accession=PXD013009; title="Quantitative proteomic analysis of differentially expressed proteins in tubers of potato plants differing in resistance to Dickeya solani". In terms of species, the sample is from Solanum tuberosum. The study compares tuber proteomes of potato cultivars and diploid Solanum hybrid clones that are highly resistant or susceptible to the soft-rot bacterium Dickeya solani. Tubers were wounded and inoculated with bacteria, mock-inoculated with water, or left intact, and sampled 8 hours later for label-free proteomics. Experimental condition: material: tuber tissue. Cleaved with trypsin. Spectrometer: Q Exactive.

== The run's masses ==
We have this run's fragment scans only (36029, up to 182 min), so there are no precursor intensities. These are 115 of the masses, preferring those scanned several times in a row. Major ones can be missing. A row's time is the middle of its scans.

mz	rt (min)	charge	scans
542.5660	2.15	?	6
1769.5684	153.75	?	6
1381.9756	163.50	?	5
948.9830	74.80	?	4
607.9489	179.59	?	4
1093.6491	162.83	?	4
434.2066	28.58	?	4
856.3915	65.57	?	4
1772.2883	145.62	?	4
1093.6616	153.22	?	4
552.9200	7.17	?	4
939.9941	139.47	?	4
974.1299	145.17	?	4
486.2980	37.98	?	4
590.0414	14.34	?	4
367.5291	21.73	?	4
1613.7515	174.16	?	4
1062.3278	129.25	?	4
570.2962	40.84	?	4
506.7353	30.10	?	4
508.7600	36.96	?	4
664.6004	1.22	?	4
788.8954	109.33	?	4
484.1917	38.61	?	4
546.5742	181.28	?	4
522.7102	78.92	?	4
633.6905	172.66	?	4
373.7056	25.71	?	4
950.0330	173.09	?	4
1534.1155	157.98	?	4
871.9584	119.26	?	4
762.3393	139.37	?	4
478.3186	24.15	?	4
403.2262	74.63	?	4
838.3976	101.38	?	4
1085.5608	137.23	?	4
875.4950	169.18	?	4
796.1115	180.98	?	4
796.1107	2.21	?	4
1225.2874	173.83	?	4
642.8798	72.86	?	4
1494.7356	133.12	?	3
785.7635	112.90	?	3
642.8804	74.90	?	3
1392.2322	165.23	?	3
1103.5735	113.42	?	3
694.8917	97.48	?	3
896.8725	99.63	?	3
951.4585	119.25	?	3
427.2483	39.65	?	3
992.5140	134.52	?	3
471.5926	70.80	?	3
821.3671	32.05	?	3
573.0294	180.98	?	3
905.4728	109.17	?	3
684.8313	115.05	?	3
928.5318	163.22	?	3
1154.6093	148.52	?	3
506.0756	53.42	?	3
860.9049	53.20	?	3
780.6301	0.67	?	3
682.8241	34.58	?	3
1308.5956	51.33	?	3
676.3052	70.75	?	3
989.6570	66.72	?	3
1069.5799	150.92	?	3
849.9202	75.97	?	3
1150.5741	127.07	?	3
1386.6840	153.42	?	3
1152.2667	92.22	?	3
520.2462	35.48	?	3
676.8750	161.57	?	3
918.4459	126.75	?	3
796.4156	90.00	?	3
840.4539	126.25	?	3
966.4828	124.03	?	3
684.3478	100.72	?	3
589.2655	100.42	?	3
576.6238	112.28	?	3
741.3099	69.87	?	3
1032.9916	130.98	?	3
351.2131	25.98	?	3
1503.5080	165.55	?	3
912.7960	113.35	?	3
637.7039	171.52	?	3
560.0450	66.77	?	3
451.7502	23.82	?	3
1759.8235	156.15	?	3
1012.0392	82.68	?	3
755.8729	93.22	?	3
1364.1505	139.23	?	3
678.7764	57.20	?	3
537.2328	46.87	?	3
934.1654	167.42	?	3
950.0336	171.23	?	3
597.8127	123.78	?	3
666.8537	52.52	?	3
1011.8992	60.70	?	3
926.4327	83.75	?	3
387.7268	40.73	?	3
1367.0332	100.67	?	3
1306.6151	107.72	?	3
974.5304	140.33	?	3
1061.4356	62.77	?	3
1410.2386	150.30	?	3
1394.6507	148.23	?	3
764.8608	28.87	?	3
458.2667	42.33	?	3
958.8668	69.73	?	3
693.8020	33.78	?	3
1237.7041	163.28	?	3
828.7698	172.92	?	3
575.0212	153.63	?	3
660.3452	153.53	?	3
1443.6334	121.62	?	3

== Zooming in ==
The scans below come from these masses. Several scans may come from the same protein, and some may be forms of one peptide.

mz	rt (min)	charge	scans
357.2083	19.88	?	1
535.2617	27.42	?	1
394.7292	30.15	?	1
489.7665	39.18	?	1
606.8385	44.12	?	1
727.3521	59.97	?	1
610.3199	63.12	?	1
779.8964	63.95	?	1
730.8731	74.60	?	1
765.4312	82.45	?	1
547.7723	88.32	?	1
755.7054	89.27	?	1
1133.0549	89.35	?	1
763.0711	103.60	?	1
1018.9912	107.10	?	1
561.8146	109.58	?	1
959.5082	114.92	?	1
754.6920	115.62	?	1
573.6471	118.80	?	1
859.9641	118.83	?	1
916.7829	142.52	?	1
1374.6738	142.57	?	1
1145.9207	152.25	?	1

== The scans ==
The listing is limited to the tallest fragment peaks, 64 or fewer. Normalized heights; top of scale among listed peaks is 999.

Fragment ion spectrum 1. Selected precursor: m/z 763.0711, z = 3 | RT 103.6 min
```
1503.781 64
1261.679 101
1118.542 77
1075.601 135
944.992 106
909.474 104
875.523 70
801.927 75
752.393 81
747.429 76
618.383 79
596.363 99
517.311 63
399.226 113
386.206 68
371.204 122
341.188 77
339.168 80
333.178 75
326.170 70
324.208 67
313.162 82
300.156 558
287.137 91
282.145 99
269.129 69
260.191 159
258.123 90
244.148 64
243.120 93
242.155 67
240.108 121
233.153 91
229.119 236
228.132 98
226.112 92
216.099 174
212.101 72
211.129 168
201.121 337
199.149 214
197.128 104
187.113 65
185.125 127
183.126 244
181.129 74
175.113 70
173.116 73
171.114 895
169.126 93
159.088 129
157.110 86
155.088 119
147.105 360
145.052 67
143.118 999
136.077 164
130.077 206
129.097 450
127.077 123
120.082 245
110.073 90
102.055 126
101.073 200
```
Match: AVEVASQVNQWAEKETSGLIK (firm)
Source protein: Serpin domain-containing protein (KY290_022672, A0ABQ7V518)
Assignments: 618.383 -> y(6), 747.429 -> y(7), 875.523 -> y(8), 1075.601 -> y(10), 1261.679 -> y(11), 1503.781 -> y(13), 752.393 -> y(13) 2+, 801.927 -> y(14) 2+, 909.474 -> y(16) 2+, 944.992 -> y(17) 2+, 171.114 -> b(2), 300.156 -> b(3), 399.226 -> b(4), 282.145 -> b(3)-H2O, 143.118 -> a(2), 287.137 -> int. ASQ, 386.206 -> int. VASQ, 102.055 -> immonium E

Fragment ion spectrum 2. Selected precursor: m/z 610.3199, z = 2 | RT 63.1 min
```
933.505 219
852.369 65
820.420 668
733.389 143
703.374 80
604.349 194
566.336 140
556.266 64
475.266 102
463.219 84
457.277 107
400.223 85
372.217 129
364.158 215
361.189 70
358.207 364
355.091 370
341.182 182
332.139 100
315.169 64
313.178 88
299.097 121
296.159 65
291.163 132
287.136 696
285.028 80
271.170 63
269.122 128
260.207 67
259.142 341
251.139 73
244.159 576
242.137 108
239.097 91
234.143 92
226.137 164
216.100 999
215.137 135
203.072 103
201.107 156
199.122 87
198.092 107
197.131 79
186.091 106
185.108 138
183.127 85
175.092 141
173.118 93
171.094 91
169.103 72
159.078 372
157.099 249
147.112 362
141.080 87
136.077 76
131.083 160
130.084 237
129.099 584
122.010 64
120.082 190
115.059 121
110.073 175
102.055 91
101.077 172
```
Match: TGGAISEFVNPK (firm)
Source protein: UTP-monosaccharide-1-phosphate uridylyltransferase (LOC102596087, M1C415)
Assignments: 147.112 -> y(1), 358.207 -> y(3), 457.277 -> y(4), 604.349 -> y(5), 733.389 -> y(6), 820.420 -> y(7), 933.505 -> y(8), 159.078 -> b(2), 216.100 -> b(3), 287.136 -> b(4), 400.223 -> b(5), 130.084 -> y(1)-NH3, 341.182 -> y(3)-NH3, 269.122 -> b(4)-H2O, 131.083 -> a(2), 259.142 -> a(4), 361.189 -> int. FVN, 463.219 -> int. SEFV, 102.055 -> immonium E, 120.082 -> immonium F

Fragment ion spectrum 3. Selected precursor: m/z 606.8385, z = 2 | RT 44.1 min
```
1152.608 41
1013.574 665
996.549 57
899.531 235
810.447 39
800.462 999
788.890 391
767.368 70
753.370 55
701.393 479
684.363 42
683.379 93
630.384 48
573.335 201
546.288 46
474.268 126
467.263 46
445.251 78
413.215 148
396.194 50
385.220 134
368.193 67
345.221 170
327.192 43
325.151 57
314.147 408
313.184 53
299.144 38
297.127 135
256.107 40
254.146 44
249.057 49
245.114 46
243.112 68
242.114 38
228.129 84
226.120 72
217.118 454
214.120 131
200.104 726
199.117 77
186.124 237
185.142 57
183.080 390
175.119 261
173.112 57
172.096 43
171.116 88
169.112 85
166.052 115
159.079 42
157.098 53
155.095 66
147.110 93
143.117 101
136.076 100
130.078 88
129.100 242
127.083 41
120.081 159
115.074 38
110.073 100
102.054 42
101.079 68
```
Match: AQNVVQVEAVR (firm)
Source protein: Nucleoid-associated protein (LOC102597318, M1ADI8)
Assignments: 175.119 -> y(1), 345.221 -> y(3), 474.268 -> y(4), 573.335 -> y(5), 701.393 -> y(6), 800.462 -> y(7), 899.531 -> y(8), 1013.574 -> y(9), 200.104 -> b(2), 314.147 -> b(3), 413.215 -> b(4), 683.379 -> y(6)-H2O, 684.363 -> y(6)-NH3, 996.549 -> y(9)-NH3, 385.220 -> a(4), 186.124 -> int. NV-CO, 214.120 -> int. NV, 102.054 -> immonium E

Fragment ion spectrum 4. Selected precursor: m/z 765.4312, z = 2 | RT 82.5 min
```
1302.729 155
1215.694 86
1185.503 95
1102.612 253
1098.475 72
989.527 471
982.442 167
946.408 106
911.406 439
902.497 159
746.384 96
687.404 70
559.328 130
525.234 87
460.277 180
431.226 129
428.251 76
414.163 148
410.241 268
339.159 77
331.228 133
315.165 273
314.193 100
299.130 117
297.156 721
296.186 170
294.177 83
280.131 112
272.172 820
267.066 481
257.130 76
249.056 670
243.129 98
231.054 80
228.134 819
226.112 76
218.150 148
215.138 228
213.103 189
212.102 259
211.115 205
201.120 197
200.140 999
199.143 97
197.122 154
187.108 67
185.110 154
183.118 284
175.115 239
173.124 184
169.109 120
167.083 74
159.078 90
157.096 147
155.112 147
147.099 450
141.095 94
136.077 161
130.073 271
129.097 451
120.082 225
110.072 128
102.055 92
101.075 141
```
Match: NLSLLSSQQVELAK (firm)
Source protein: UTP-monosaccharide-1-phosphate uridylyltransferase (LOC102596087, M1C415)
Assignments: 218.150 -> y(2), 460.277 -> y(4), 687.404 -> y(6), 902.497 -> y(8), 989.527 -> y(9), 1102.612 -> y(10), 1215.694 -> y(11), 1302.729 -> y(12), 228.134 -> b(2), 315.165 -> b(3), 428.251 -> b(4), 297.156 -> b(3)-H2O, 410.241 -> b(4)-H2O, 200.140 -> a(2), 102.055 -> immonium E

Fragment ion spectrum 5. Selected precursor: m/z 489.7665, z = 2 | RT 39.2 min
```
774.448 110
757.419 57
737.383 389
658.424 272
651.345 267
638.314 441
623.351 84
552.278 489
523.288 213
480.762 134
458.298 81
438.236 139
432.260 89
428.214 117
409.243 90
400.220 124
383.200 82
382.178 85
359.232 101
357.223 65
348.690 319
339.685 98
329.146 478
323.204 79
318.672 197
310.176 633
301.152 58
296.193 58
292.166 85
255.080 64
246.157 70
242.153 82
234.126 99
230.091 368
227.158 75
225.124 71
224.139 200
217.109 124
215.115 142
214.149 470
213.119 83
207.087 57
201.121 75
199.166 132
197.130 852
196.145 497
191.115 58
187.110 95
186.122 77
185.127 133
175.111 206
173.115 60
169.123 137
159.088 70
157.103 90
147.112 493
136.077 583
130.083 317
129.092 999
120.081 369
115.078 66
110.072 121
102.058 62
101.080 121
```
Match: QIVDNVYK (firm)
Source protein: Serpin domain-containing protein (KY290_022672, A0ABQ7V518)
Assignments: 147.112 -> y(1), 310.176 -> y(2), 409.243 -> y(3), 523.288 -> y(4), 638.314 -> y(5), 737.383 -> y(6), 242.153 -> b(2), 292.166 -> y(2)-H2O, 224.139 -> b(2)-H2O, 225.124 -> b(2)-NH3, 323.204 -> b(3)-H2O, 438.236 -> b(4)-H2O, 552.278 -> b(5)-H2O, 651.345 -> b(6)-H2O, 480.762 -> parent-H2O 2+, 329.146 -> int. VDN, 428.214 -> int. VDNV, 136.077 -> immonium Y

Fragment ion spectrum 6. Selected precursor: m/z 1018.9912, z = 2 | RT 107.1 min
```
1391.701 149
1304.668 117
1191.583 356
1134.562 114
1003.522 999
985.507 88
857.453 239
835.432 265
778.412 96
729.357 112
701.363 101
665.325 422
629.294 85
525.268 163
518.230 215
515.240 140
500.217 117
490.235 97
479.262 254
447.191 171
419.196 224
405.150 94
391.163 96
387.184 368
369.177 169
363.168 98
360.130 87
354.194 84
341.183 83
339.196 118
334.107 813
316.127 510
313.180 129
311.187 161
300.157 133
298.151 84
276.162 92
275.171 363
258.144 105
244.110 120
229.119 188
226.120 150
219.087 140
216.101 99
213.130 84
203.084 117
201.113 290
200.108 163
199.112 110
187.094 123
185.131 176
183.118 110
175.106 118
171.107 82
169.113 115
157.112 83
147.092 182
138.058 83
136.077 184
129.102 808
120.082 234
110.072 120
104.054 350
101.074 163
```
Match: MSDLAQSLGMPAGLGEGFKQ (firm)
Source protein: Nucleoid-associated protein (LOC102597318, M1ADI8)
Assignments: 275.171 -> y(2), 479.262 -> y(4), 665.325 -> y(6), 778.412 -> y(7), 835.432 -> y(8), 1003.522 -> y(10), 1134.562 -> y(11), 1191.583 -> y(12), 1304.668 -> y(13), 1391.701 -> y(14), 334.107 -> b(3), 447.191 -> b(4), 518.230 -> b(5), 258.144 -> y(2)-NH3, 985.507 -> y(10)-H2O, 500.217 -> b(5)-H2O, 419.196 -> a(4), 490.235 -> a(5), 226.120 -> int. PAG, 229.119 -> int. DL, 300.157 -> int. DLA, 391.163 -> int. GEGF, 525.268 -> int. PAGLGE, 104.054 -> immonium M, 120.082 -> immonium F

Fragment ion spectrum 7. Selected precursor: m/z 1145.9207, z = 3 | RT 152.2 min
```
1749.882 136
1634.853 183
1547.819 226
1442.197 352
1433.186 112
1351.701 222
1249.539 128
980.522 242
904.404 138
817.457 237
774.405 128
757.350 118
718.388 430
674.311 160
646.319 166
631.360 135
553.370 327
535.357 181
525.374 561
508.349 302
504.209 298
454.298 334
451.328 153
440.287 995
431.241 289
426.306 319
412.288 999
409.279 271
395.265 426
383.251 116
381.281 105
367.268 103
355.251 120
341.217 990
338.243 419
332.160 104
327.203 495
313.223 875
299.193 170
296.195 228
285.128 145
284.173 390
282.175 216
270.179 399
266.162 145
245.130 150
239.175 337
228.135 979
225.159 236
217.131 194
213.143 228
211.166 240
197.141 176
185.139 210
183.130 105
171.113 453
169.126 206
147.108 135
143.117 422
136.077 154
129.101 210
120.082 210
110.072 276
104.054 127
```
Match: GLGLVLPFSGDGLTEMVDSPVGSNLYVSSIFHK (good)
Source protein: Serpin domain-containing protein (KY290_022672, A0ABQ7V518)
Assignments: 284.173 -> y(2), 431.241 -> y(3), 631.360 -> y(5), 718.388 -> y(6), 817.457 -> y(7), 980.522 -> y(8), 1351.701 -> y(12), 1547.819 -> y(14), 1634.853 -> y(15), 1749.882 -> y(16), 1442.197 -> y(27) 2+, 171.113 -> b(2), 228.135 -> b(3), 341.217 -> b(4), 440.287 -> b(5), 553.370 -> b(6), 129.101 -> y(1)-H2O, 266.162 -> y(2)-H2O, 1433.186 -> y(27)-H2O 2+, 535.357 -> b(6)-H2O, 143.117 -> a(2), 313.223 -> a(4), 525.374 -> a(6), 245.130 -> int. PF, 332.160 -> int. PFS, 504.209 -> int. PFSGD, 104.054 -> immonium M, 110.072 -> immonium H, 120.082 -> immonium F, 136.077 -> immonium Y

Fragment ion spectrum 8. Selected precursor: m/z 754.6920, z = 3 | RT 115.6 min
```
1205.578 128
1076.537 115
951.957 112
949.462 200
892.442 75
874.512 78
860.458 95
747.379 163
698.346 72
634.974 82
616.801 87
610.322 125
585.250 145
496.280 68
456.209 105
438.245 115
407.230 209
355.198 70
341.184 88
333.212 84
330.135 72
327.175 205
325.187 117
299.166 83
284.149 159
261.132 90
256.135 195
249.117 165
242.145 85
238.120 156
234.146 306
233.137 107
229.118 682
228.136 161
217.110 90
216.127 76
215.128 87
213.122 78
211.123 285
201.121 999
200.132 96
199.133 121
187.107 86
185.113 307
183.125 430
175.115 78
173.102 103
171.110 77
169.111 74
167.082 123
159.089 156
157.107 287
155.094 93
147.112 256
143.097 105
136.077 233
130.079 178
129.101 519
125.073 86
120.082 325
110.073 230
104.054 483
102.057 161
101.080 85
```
Match: EVMPSAAEEIESEIHNYVSK (firm)
Source protein: Transcription factor Iwr1 domain-containing protein (LOC102600926, M1CZF2)
Assignments: 147.112 -> y(1), 234.146 -> y(2), 333.212 -> y(3), 496.280 -> y(4), 610.322 -> y(5), 747.379 -> y(6), 860.458 -> y(7), 1076.537 -> y(9), 1205.578 -> y(10), 951.957 -> y(17) 2+, 634.974 -> y(17) 3+, 229.118 -> b(2), 129.101 -> y(1)-H2O, 201.121 -> a(2), 456.209 -> int. PSAAE, 585.250 -> int. PSAAEE, 104.054 -> immonium M, 110.073 -> immonium H, 136.077 -> immonium Y

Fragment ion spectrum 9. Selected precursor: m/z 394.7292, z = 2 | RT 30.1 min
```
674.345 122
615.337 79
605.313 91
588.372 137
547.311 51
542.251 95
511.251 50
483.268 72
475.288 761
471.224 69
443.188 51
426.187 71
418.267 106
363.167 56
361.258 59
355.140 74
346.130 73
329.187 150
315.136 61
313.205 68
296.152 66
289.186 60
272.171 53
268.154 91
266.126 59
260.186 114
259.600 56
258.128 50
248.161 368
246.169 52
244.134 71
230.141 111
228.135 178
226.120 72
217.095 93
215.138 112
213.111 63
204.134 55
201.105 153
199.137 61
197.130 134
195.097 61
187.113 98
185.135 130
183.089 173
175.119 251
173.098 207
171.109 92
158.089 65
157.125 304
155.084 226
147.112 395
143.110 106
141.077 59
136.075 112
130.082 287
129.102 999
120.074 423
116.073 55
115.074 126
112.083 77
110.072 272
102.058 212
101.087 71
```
Match: EAIGGITK (good)
Source protein: UTP-monosaccharide-1-phosphate uridylyltransferase (LOC102596087, M1C415)
Assignments: 147.112 -> y(1), 248.161 -> y(2), 418.267 -> y(4), 475.288 -> y(5), 588.372 -> y(6), 129.102 -> y(1)-H2O

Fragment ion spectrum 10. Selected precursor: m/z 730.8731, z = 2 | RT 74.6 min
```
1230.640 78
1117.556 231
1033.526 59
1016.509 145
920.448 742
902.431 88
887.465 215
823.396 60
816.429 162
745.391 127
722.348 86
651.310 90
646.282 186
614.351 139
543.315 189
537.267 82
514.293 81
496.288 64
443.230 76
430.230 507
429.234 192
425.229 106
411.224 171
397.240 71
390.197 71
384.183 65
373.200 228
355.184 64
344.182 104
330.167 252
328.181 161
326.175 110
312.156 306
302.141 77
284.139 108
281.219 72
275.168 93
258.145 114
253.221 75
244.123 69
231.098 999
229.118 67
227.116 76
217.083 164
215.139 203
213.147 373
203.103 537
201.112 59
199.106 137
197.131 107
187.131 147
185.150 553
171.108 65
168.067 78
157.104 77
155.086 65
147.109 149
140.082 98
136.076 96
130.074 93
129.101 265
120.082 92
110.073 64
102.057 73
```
Match: TEITEAAMALGPEK (good)
Source protein: Nucleoid-associated protein (LOC102597318, M1ADI8)
Assignments: 430.230 -> y(4), 543.315 -> y(5), 614.351 -> y(6), 745.391 -> y(7), 373.200 -> y(7) 2+, 816.429 -> y(8), 887.465 -> y(9), 1016.509 -> y(10), 1117.556 -> y(11), 1230.640 -> y(12), 231.098 -> b(2), 344.182 -> b(3), 129.101 -> y(1)-H2O, 258.145 -> y(2)-H2O, 326.175 -> b(3)-H2O, 203.103 -> a(2)

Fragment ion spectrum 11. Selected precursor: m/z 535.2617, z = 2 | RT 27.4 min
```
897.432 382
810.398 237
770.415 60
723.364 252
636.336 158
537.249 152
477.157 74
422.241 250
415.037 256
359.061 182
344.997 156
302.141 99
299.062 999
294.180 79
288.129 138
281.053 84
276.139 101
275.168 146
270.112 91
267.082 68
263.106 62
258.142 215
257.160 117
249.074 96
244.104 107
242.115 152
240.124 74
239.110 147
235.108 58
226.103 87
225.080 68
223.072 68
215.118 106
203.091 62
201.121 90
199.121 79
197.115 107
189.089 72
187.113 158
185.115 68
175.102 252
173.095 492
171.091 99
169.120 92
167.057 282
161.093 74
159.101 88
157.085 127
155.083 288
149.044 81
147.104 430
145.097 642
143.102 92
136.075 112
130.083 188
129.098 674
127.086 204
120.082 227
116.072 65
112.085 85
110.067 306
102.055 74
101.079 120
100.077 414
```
Match: ATSSSVDFQK (firm)
Source protein: Serpin domain-containing protein (KY290_022672, A0ABQ7V518)
Assignments: 275.168 -> y(2), 422.241 -> y(3), 636.336 -> y(5), 723.364 -> y(6), 810.398 -> y(7), 897.432 -> y(8), 173.095 -> b(2), 257.160 -> y(2)-H2O, 258.142 -> y(2)-NH3, 155.083 -> b(2)-H2O, 242.115 -> b(3)-H2O, 145.097 -> a(2), 120.082 -> immonium F

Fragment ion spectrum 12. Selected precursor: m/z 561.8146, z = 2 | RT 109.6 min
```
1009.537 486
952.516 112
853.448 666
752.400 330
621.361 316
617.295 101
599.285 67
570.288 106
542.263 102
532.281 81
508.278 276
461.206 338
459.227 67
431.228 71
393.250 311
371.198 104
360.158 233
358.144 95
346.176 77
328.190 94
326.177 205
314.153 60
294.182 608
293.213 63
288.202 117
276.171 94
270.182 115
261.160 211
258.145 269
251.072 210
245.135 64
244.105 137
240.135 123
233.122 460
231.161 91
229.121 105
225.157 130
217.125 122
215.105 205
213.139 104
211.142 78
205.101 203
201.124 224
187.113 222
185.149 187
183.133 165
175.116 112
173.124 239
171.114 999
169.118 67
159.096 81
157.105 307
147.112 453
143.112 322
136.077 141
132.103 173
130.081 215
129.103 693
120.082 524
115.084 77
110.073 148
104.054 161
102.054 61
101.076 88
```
Match: IGVTMLDVFK (firm)
Source protein: Succinate--CoA ligase [ADP-forming] subunit alpha, mitochondrial (KY290_016293, A0ABQ7VUW4)
Assignments: 147.112 -> y(1), 294.182 -> y(2), 393.250 -> y(3), 508.278 -> y(4), 621.361 -> y(5), 752.400 -> y(6), 853.448 -> y(7), 952.516 -> y(8), 1009.537 -> y(9), 171.114 -> b(2), 270.182 -> b(3), 129.103 -> y(1)-H2O, 276.171 -> y(2)-H2O, 240.135 -> int. GVT-H2O, 258.145 -> int. GVT, 360.158 -> int. MLD, 459.227 -> int. MLDV, 461.206 -> int. TMLD, 104.054 -> immonium M, 120.082 -> immonium F

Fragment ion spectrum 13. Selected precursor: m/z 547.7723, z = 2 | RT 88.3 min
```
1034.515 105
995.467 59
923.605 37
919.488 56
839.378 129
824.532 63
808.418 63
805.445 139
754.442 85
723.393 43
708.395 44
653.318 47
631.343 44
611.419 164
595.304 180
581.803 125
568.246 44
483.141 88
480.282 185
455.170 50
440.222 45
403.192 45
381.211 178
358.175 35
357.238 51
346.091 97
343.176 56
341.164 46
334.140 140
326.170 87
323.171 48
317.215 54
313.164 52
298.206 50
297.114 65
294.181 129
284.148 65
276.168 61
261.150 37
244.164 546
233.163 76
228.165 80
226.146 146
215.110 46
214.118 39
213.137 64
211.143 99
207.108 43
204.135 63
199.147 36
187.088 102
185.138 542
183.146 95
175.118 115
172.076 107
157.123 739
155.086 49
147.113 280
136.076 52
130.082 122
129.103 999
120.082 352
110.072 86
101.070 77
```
Match: VGVGEFC[Methylthio]IPK (fair)
Source protein: Serpin domain-containing protein (KY290_022672, A0ABQ7V518), if the peptide is right
Assignments: 147.113 -> y(1), 244.164 -> y(2), 653.318 -> y(5), 839.378 -> y(7), 995.467 -> y(9), 129.103 -> a(2), 214.118 -> int. GVG, 334.140 -> int. GEF, 120.082 -> immonium F

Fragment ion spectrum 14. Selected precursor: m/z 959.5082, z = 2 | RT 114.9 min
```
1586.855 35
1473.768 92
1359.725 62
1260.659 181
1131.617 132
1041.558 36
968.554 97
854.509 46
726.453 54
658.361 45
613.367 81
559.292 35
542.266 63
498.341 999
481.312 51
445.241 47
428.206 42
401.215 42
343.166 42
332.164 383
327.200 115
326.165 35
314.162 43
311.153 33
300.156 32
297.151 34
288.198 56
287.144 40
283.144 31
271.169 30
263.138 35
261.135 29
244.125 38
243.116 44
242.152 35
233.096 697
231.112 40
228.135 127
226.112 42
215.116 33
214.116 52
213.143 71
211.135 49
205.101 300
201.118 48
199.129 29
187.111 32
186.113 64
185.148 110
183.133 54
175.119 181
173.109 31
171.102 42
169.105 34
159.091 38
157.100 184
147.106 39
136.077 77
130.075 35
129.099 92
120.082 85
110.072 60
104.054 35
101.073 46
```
Match: TMVINVEYNQLDPLLR (firm)
Source protein: UTP-monosaccharide-1-phosphate uridylyltransferase (LOC102596087, M1C415)
Assignments: 175.119 -> y(1), 498.341 -> y(4), 613.367 -> y(5), 726.453 -> y(6), 854.509 -> y(7), 968.554 -> y(8), 1131.617 -> y(9), 1260.659 -> y(10), 1359.725 -> y(11), 1473.768 -> y(12), 1586.855 -> y(13), 233.096 -> b(2), 332.164 -> b(3), 559.292 -> b(5), 658.361 -> b(6), 481.312 -> y(4)-NH3, 542.266 -> b(5)-NH3, 205.101 -> a(2), 228.135 -> int. IN, 242.152 -> int. QL, 327.200 -> int. VIN, 104.054 -> immonium M, 136.077 -> immonium Y

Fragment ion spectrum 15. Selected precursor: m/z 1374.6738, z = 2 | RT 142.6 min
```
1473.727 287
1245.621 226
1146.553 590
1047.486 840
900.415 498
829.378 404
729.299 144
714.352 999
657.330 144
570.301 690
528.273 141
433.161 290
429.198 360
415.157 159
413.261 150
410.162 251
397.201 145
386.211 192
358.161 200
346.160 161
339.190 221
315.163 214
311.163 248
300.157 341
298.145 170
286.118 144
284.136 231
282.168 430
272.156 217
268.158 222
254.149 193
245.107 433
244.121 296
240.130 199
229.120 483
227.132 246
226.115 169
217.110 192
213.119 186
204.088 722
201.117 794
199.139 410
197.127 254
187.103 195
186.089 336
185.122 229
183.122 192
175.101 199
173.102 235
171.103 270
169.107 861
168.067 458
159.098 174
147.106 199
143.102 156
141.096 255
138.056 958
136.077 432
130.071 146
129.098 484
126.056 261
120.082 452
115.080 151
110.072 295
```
Match: STDELNSLSSQIVEVVFADGSPSGGPR (good)
Source protein: Serpin domain-containing protein (KY290_022672, A0ABQ7V518)
Assignments: 386.211 -> y(4), 570.301 -> y(6), 657.330 -> y(7), 714.352 -> y(8), 829.378 -> y(9), 900.415 -> y(10), 1047.486 -> y(11), 1146.553 -> y(12), 1245.621 -> y(13), 1473.727 -> y(15), 433.161 -> b(4), 729.299 -> b(7)-H2O, 315.163 -> int. LNS, 358.161 -> int. DEL, 120.082 -> immonium F

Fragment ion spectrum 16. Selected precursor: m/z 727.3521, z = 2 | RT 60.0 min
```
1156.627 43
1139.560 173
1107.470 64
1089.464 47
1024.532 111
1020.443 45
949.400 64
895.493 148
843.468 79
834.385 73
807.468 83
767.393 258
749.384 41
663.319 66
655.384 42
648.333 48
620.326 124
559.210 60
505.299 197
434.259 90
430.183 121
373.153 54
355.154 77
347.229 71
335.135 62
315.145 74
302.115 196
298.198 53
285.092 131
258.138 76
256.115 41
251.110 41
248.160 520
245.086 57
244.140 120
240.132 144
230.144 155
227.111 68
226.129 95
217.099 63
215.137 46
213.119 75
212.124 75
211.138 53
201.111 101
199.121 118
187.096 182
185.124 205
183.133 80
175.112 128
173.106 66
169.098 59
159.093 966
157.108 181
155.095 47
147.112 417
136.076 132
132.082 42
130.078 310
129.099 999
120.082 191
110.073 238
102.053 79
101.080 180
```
Match: GAWDEKFDASVTK (firm)
Source protein: Serpin domain-containing protein (KY290_022672, A0ABQ7V518)
Assignments: 147.112 -> y(1), 248.160 -> y(2), 347.229 -> y(3), 434.259 -> y(4), 505.299 -> y(5), 620.326 -> y(6), 767.393 -> y(7), 895.493 -> y(8), 1024.532 -> y(9), 1139.560 -> y(10), 663.319 -> y(11) 2+, 315.145 -> b(3), 559.210 -> b(5), 834.385 -> b(7), 949.400 -> b(8), 1020.443 -> b(9), 1107.470 -> b(10), 749.384 -> y(7)-H2O, 1089.464 -> b(10)-H2O, 302.115 -> int. WD, 373.153 -> int. AWD, 102.053 -> immonium E, 120.082 -> immonium F, 159.093 -> immonium W

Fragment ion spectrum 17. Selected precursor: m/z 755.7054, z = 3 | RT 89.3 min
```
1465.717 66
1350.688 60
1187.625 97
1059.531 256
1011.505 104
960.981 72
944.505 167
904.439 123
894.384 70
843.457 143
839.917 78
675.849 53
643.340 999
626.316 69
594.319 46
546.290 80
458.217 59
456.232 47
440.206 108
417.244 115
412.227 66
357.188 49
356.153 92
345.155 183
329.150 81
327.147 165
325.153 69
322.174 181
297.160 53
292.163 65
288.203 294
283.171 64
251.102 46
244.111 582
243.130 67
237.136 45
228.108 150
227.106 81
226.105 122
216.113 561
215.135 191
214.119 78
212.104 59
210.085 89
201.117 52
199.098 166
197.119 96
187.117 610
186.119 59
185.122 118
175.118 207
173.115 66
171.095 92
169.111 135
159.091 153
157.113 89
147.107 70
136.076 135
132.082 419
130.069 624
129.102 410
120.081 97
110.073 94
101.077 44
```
Match: GWTIENVDYKDTSIPEEIR (firm)
Source protein: UTP-monosaccharide-1-phosphate uridylyltransferase (LOC102596087, M1C415)
Assignments: 175.118 -> y(1), 288.203 -> y(2), 417.244 -> y(3), 546.290 -> y(4), 643.340 -> y(5), 322.174 -> y(5) 2+, 843.457 -> y(7), 944.505 -> y(8), 1059.531 -> y(9), 1187.625 -> y(10), 594.319 -> y(10) 2+, 1350.688 -> y(11), 675.849 -> y(11) 2+, 1465.717 -> y(12), 839.917 -> y(14) 2+, 904.439 -> y(15) 2+, 960.981 -> y(16) 2+, 1011.505 -> y(17) 2+, 244.111 -> b(2), 345.155 -> b(3), 626.316 -> y(5)-NH3, 327.147 -> b(3)-H2O, 216.113 -> a(2), 214.119 -> int. NV, 292.163 -> int. YK, 136.076 -> immonium Y, 159.091 -> immonium W

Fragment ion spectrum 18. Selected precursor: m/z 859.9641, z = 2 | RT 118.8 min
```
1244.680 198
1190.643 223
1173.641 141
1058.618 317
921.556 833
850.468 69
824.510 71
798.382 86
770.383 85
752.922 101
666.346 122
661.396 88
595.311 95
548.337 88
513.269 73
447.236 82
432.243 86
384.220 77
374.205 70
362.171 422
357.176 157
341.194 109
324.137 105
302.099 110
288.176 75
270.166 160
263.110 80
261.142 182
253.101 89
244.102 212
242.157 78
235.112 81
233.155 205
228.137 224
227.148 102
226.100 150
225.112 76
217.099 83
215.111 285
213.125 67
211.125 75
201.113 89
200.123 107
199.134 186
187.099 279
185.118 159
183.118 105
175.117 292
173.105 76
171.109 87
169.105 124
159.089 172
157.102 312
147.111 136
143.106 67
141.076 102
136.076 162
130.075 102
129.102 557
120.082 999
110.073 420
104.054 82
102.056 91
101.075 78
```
Match: VDFIADHPYLFLIR (firm)
Source protein: Serpin domain-containing protein (KY290_022672, A0ABQ7V518)
Assignments: 175.117 -> y(1), 824.510 -> y(6), 921.556 -> y(7), 1058.618 -> y(8), 1173.641 -> y(9), 1244.680 -> y(10), 752.922 -> y(12) 2+, 362.171 -> b(3), 798.382 -> b(7), 770.383 -> a(7), 374.205 -> int. PYL, 110.073 -> immonium H, 120.082 -> immonium F, 136.076 -> immonium Y

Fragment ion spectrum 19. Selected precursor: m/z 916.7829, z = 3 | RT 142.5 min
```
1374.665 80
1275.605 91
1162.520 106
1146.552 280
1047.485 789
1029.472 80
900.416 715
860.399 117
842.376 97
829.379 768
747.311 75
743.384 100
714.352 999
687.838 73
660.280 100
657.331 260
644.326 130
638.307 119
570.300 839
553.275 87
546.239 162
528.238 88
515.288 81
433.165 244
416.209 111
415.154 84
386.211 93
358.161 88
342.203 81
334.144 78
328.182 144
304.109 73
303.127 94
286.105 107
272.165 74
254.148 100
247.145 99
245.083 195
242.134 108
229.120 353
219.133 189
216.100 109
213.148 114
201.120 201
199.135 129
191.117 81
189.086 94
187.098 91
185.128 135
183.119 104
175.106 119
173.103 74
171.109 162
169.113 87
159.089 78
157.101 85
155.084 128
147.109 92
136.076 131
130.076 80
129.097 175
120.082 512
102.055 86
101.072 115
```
The same neutral mass as scan 15, in a different charge state and at about the same time. The peaks in common include that scan's y(4), y(6), y(7), y(8), y(9), y(10), y(11) and y(12).
Match: STDELNSLSSQIVEVVFADGSPSGGPR (firm)
Source protein: Serpin domain-containing protein (KY290_022672, A0ABQ7V518)
Assignments: 386.211 -> y(4), 570.300 -> y(6), 657.331 -> y(7), 714.352 -> y(8), 829.379 -> y(9), 900.416 -> y(10), 1047.485 -> y(11), 1146.552 -> y(12), 687.838 -> y(14) 2+, 189.086 -> b(2), 546.239 -> b(5), 660.280 -> b(6), 747.311 -> b(7), 860.399 -> b(8), 1162.520 -> b(11), 1275.605 -> b(12), 1374.665 -> b(13), 553.275 -> y(6)-NH3, 1029.472 -> y(11)-H2O, 286.105 -> b(3)-H2O, 216.100 -> int. SQ, 229.120 -> int. VE, 247.145 -> int. VF, 303.127 -> int. SSQ, 342.203 -> int. IVE, 358.161 -> int. DEL, 101.072 -> immonium Q, 102.055 -> immonium E, 120.082 -> immonium F

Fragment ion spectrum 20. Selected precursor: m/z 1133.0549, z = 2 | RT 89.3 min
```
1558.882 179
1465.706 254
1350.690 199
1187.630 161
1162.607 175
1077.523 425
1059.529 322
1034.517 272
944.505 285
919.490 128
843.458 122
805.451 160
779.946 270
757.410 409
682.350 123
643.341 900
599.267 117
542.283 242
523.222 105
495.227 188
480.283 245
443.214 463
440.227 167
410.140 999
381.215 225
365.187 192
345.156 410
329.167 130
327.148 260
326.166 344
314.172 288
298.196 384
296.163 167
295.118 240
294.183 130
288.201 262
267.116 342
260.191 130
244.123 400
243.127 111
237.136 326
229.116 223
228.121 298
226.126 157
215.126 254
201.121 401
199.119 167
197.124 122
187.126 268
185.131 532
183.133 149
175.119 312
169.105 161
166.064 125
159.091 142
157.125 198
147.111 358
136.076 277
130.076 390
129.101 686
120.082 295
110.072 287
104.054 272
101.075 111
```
The same neutral mass as scan 17, in a different charge state and at about the same time. Shared peaks include that scan's y(2), y(5), y(7), y(8), y(9), y(10), y(11) and y(12).
Match: GWTIENVDYKDTSIPEEIR (firm)
Source protein: UTP-monosaccharide-1-phosphate uridylyltransferase (LOC102596087, M1C415)
Assignments: 175.119 -> y(1), 288.201 -> y(2), 643.341 -> y(5), 843.458 -> y(7), 944.505 -> y(8), 1059.529 -> y(9), 1187.630 -> y(10), 1350.690 -> y(11), 1465.706 -> y(12), 345.156 -> b(3), 327.148 -> b(3)-H2O, 440.227 -> b(4)-H2O, 136.076 -> immonium Y, 159.091 -> immonium W

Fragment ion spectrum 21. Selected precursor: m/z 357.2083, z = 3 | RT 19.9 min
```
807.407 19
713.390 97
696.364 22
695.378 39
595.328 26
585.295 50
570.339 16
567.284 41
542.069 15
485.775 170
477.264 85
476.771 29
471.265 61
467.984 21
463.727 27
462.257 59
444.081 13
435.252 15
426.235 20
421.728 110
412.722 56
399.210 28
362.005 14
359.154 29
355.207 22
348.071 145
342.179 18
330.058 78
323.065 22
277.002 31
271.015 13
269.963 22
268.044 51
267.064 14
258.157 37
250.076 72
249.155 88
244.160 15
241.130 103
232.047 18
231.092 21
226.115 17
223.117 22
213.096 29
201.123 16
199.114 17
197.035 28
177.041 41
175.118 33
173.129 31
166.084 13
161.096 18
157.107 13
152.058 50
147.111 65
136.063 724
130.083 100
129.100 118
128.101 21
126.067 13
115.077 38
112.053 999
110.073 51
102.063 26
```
Match: VTRPTRPDK (good)
Source protein: Ribosomal protein L15 (KY290_028553, A0ABQ7UI88)
Assignments: 147.111 -> y(1), 713.390 -> y(6), 435.252 -> y(7) 2+, 485.775 -> y(8) 2+, 201.123 -> b(2), 462.257 -> b(8) 2+, 129.100 -> y(1)-H2O, 695.378 -> y(6)-H2O, 696.364 -> y(6)-NH3, 476.771 -> y(8)-H2O 2+, 477.264 -> y(8)-NH3 2+, 173.129 -> a(2)

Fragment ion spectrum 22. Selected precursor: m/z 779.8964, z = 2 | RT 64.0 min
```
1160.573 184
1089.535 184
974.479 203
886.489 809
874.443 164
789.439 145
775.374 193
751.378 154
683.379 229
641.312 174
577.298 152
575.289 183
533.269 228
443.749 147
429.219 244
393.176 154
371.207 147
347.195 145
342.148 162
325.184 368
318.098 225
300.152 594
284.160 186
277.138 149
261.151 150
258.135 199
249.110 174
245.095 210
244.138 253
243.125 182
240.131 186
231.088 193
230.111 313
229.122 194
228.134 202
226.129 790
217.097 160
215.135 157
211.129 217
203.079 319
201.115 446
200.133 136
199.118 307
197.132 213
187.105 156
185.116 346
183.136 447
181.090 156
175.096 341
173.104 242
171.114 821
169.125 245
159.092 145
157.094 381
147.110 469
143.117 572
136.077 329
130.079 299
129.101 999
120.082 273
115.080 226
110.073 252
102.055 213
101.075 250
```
Compared with scan 1, this peptide measures about 728.41 Da lighter. The peaks in common include scan 1's b(2) and b(3). Shifted by that mass: that scan's y(10) to 347.195 (y(3) here), y(11) to 533.269 (y(4) here), y(13) to 775.374 (y(6) here).
Match: AVEVASQVNQWAEK (firm)
Source protein: Serpin domain-containing protein (KY290_022672, A0ABQ7V518)
Assignments: 347.195 -> y(3), 533.269 -> y(4), 775.374 -> y(6), 874.443 -> y(7), 1089.535 -> y(9), 1160.573 -> y(10), 171.114 -> b(2), 300.152 -> b(3), 129.101 -> y(1)-H2O, 429.219 -> y(7)-NH3 2+, 143.117 -> a(2), 102.055 -> immonium E, 159.092 -> immonium W

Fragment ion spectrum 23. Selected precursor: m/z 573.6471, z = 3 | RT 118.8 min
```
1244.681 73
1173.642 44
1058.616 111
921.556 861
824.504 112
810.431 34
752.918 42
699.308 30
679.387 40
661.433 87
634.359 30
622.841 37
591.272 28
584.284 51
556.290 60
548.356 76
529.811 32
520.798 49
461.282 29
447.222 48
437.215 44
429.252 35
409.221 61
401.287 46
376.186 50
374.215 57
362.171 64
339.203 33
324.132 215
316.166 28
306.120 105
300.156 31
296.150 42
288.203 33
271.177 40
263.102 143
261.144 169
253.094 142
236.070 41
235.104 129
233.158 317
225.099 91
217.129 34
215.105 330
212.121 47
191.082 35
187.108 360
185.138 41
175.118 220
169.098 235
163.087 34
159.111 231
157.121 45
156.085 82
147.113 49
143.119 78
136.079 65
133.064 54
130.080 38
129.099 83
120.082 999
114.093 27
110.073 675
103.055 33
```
The same neutral mass as scan 18, in a different charge state and at about the same time. Shared peaks include that scan's b(3), y(1), y(6), y(7), y(8), y(9), y(10) and y(12) 2+.
Match: VDFIADHPYLFLIR (firm)
Source protein: Serpin domain-containing protein (KY290_022672, A0ABQ7V518)
Assignments: 175.118 -> y(1), 288.203 -> y(2), 401.287 -> y(3), 548.356 -> y(4), 824.504 -> y(6), 921.556 -> y(7), 461.282 -> y(7) 2+, 1058.616 -> y(8), 529.811 -> y(8) 2+, 1173.642 -> y(9), 1244.681 -> y(10), 622.841 -> y(10) 2+, 679.387 -> y(11) 2+, 752.918 -> y(12) 2+, 810.431 -> y(13) 2+, 215.105 -> b(2), 362.171 -> b(3), 271.177 -> y(2)-NH3, 187.108 -> a(2), 225.099 -> int. DH-CO, 253.094 -> int. DH, 263.102 -> int. DF, 300.156 -> int. IAD, 324.132 -> int. ADH, 376.186 -> int. DFI, 437.215 -> int. IADH, 447.222 -> int. DFIA, 634.359 -> int. PYLFL, 110.073 -> immonium H, 120.082 -> immonium F

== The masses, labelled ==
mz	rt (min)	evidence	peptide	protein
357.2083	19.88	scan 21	VTRPTRPDK	Ribosomal protein L15 (A0ABQ7UI88)
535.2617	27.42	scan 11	ATSSSVDFQK	Serpin domain-containing protein (A0ABQ7V518)
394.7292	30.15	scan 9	EAIGGITK	UTP-monosaccharide-1-phosphate uridylyltransferase (M1C415)
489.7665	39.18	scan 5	QIVDNVYK	Serpin domain-containing protein (A0ABQ7V518)
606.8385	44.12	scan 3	AQNVVQVEAVR	Nucleoid-associated protein (M1ADI8)
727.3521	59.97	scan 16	GAWDEKFDASVTK	Serpin domain-containing protein (A0ABQ7V518)
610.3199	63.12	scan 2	TGGAISEFVNPK	UTP-monosaccharide-1-phosphate uridylyltransferase (M1C415)
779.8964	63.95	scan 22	AVEVASQVNQWAEK	Serpin domain-containing protein (A0ABQ7V518)
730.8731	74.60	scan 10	TEITEAAMALGPEK	Nucleoid-associated protein (M1ADI8)
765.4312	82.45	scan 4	NLSLLSSQQVELAK	UTP-monosaccharide-1-phosphate uridylyltransferase (M1C415)
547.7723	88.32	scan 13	VGVGEFC[Methylthio]IPK (uncertain)	Serpin domain-containing protein (A0ABQ7V518), if the peptide is right
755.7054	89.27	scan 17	GWTIENVDYKDTSIPEEIR	UTP-monosaccharide-1-phosphate uridylyltransferase (M1C415)
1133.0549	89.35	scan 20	GWTIENVDYKDTSIPEEIR	UTP-monosaccharide-1-phosphate uridylyltransferase (M1C415)
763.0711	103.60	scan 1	AVEVASQVNQWAEKETSGLIK	Serpin domain-containing protein (A0ABQ7V518)
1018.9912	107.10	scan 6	MSDLAQSLGMPAGLGEGFKQ	Nucleoid-associated protein (M1ADI8)
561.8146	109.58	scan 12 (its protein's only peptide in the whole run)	IGVTMLDVFK	Succinate--CoA ligase [ADP-forming] subunit alpha, mitochondrial (A0ABQ7VUW4) (rests on one peptide)
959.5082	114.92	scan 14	TMVINVEYNQLDPLLR	UTP-monosaccharide-1-phosphate uridylyltransferase (M1C415)
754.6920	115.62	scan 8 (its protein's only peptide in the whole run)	EVMPSAAEEIESEIHNYVSK	Transcription factor Iwr1 domain-containing protein (M1CZF2) (rests on one peptide)
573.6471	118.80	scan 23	VDFIADHPYLFLIR	Serpin domain-containing protein (A0ABQ7V518)
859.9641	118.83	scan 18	VDFIADHPYLFLIR	Serpin domain-containing protein (A0ABQ7V518)
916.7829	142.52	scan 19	STDELNSLSSQIVEVVFADGSPSGGPR	Serpin domain-containing protein (A0ABQ7V518)
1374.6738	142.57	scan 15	STDELNSLSSQIVEVVFADGSPSGGPR	Serpin domain-containing protein (A0ABQ7V518)
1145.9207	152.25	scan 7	GLGLVLPFSGDGLTEMVDSPVGSNLYVSSIFHK	Serpin domain-containing protein (A0ABQ7V518)

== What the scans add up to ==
- Scans 1, 5, 7, 11, 15, 16, 18, 19, 22 and 23: 8 peptides of Serpin domain-containing protein (KY290_022672, A0ABQ7V518). These scans cover residues 66-92, 113-130, 132-152, 176-188, 295-327 and 358-371 of its 390 residues. Scan 13 may belong here too.
- Scans 2, 4, 9, 14, 17 and 20: 5 peptides of UTP-monosaccharide-1-phosphate uridylyltransferase (LOC102596087, M1C415). These scans cover residues 27-40, 325-332, 340-355, 394-405 and 578-596 of its 624 residues.
- Scans 3, 6 and 10: 3 peptides of Nucleoid-associated protein (LOC102597318, M1ADI8). These scans cover residues 86-96, 128-141 and 165-184 of its 184 residues.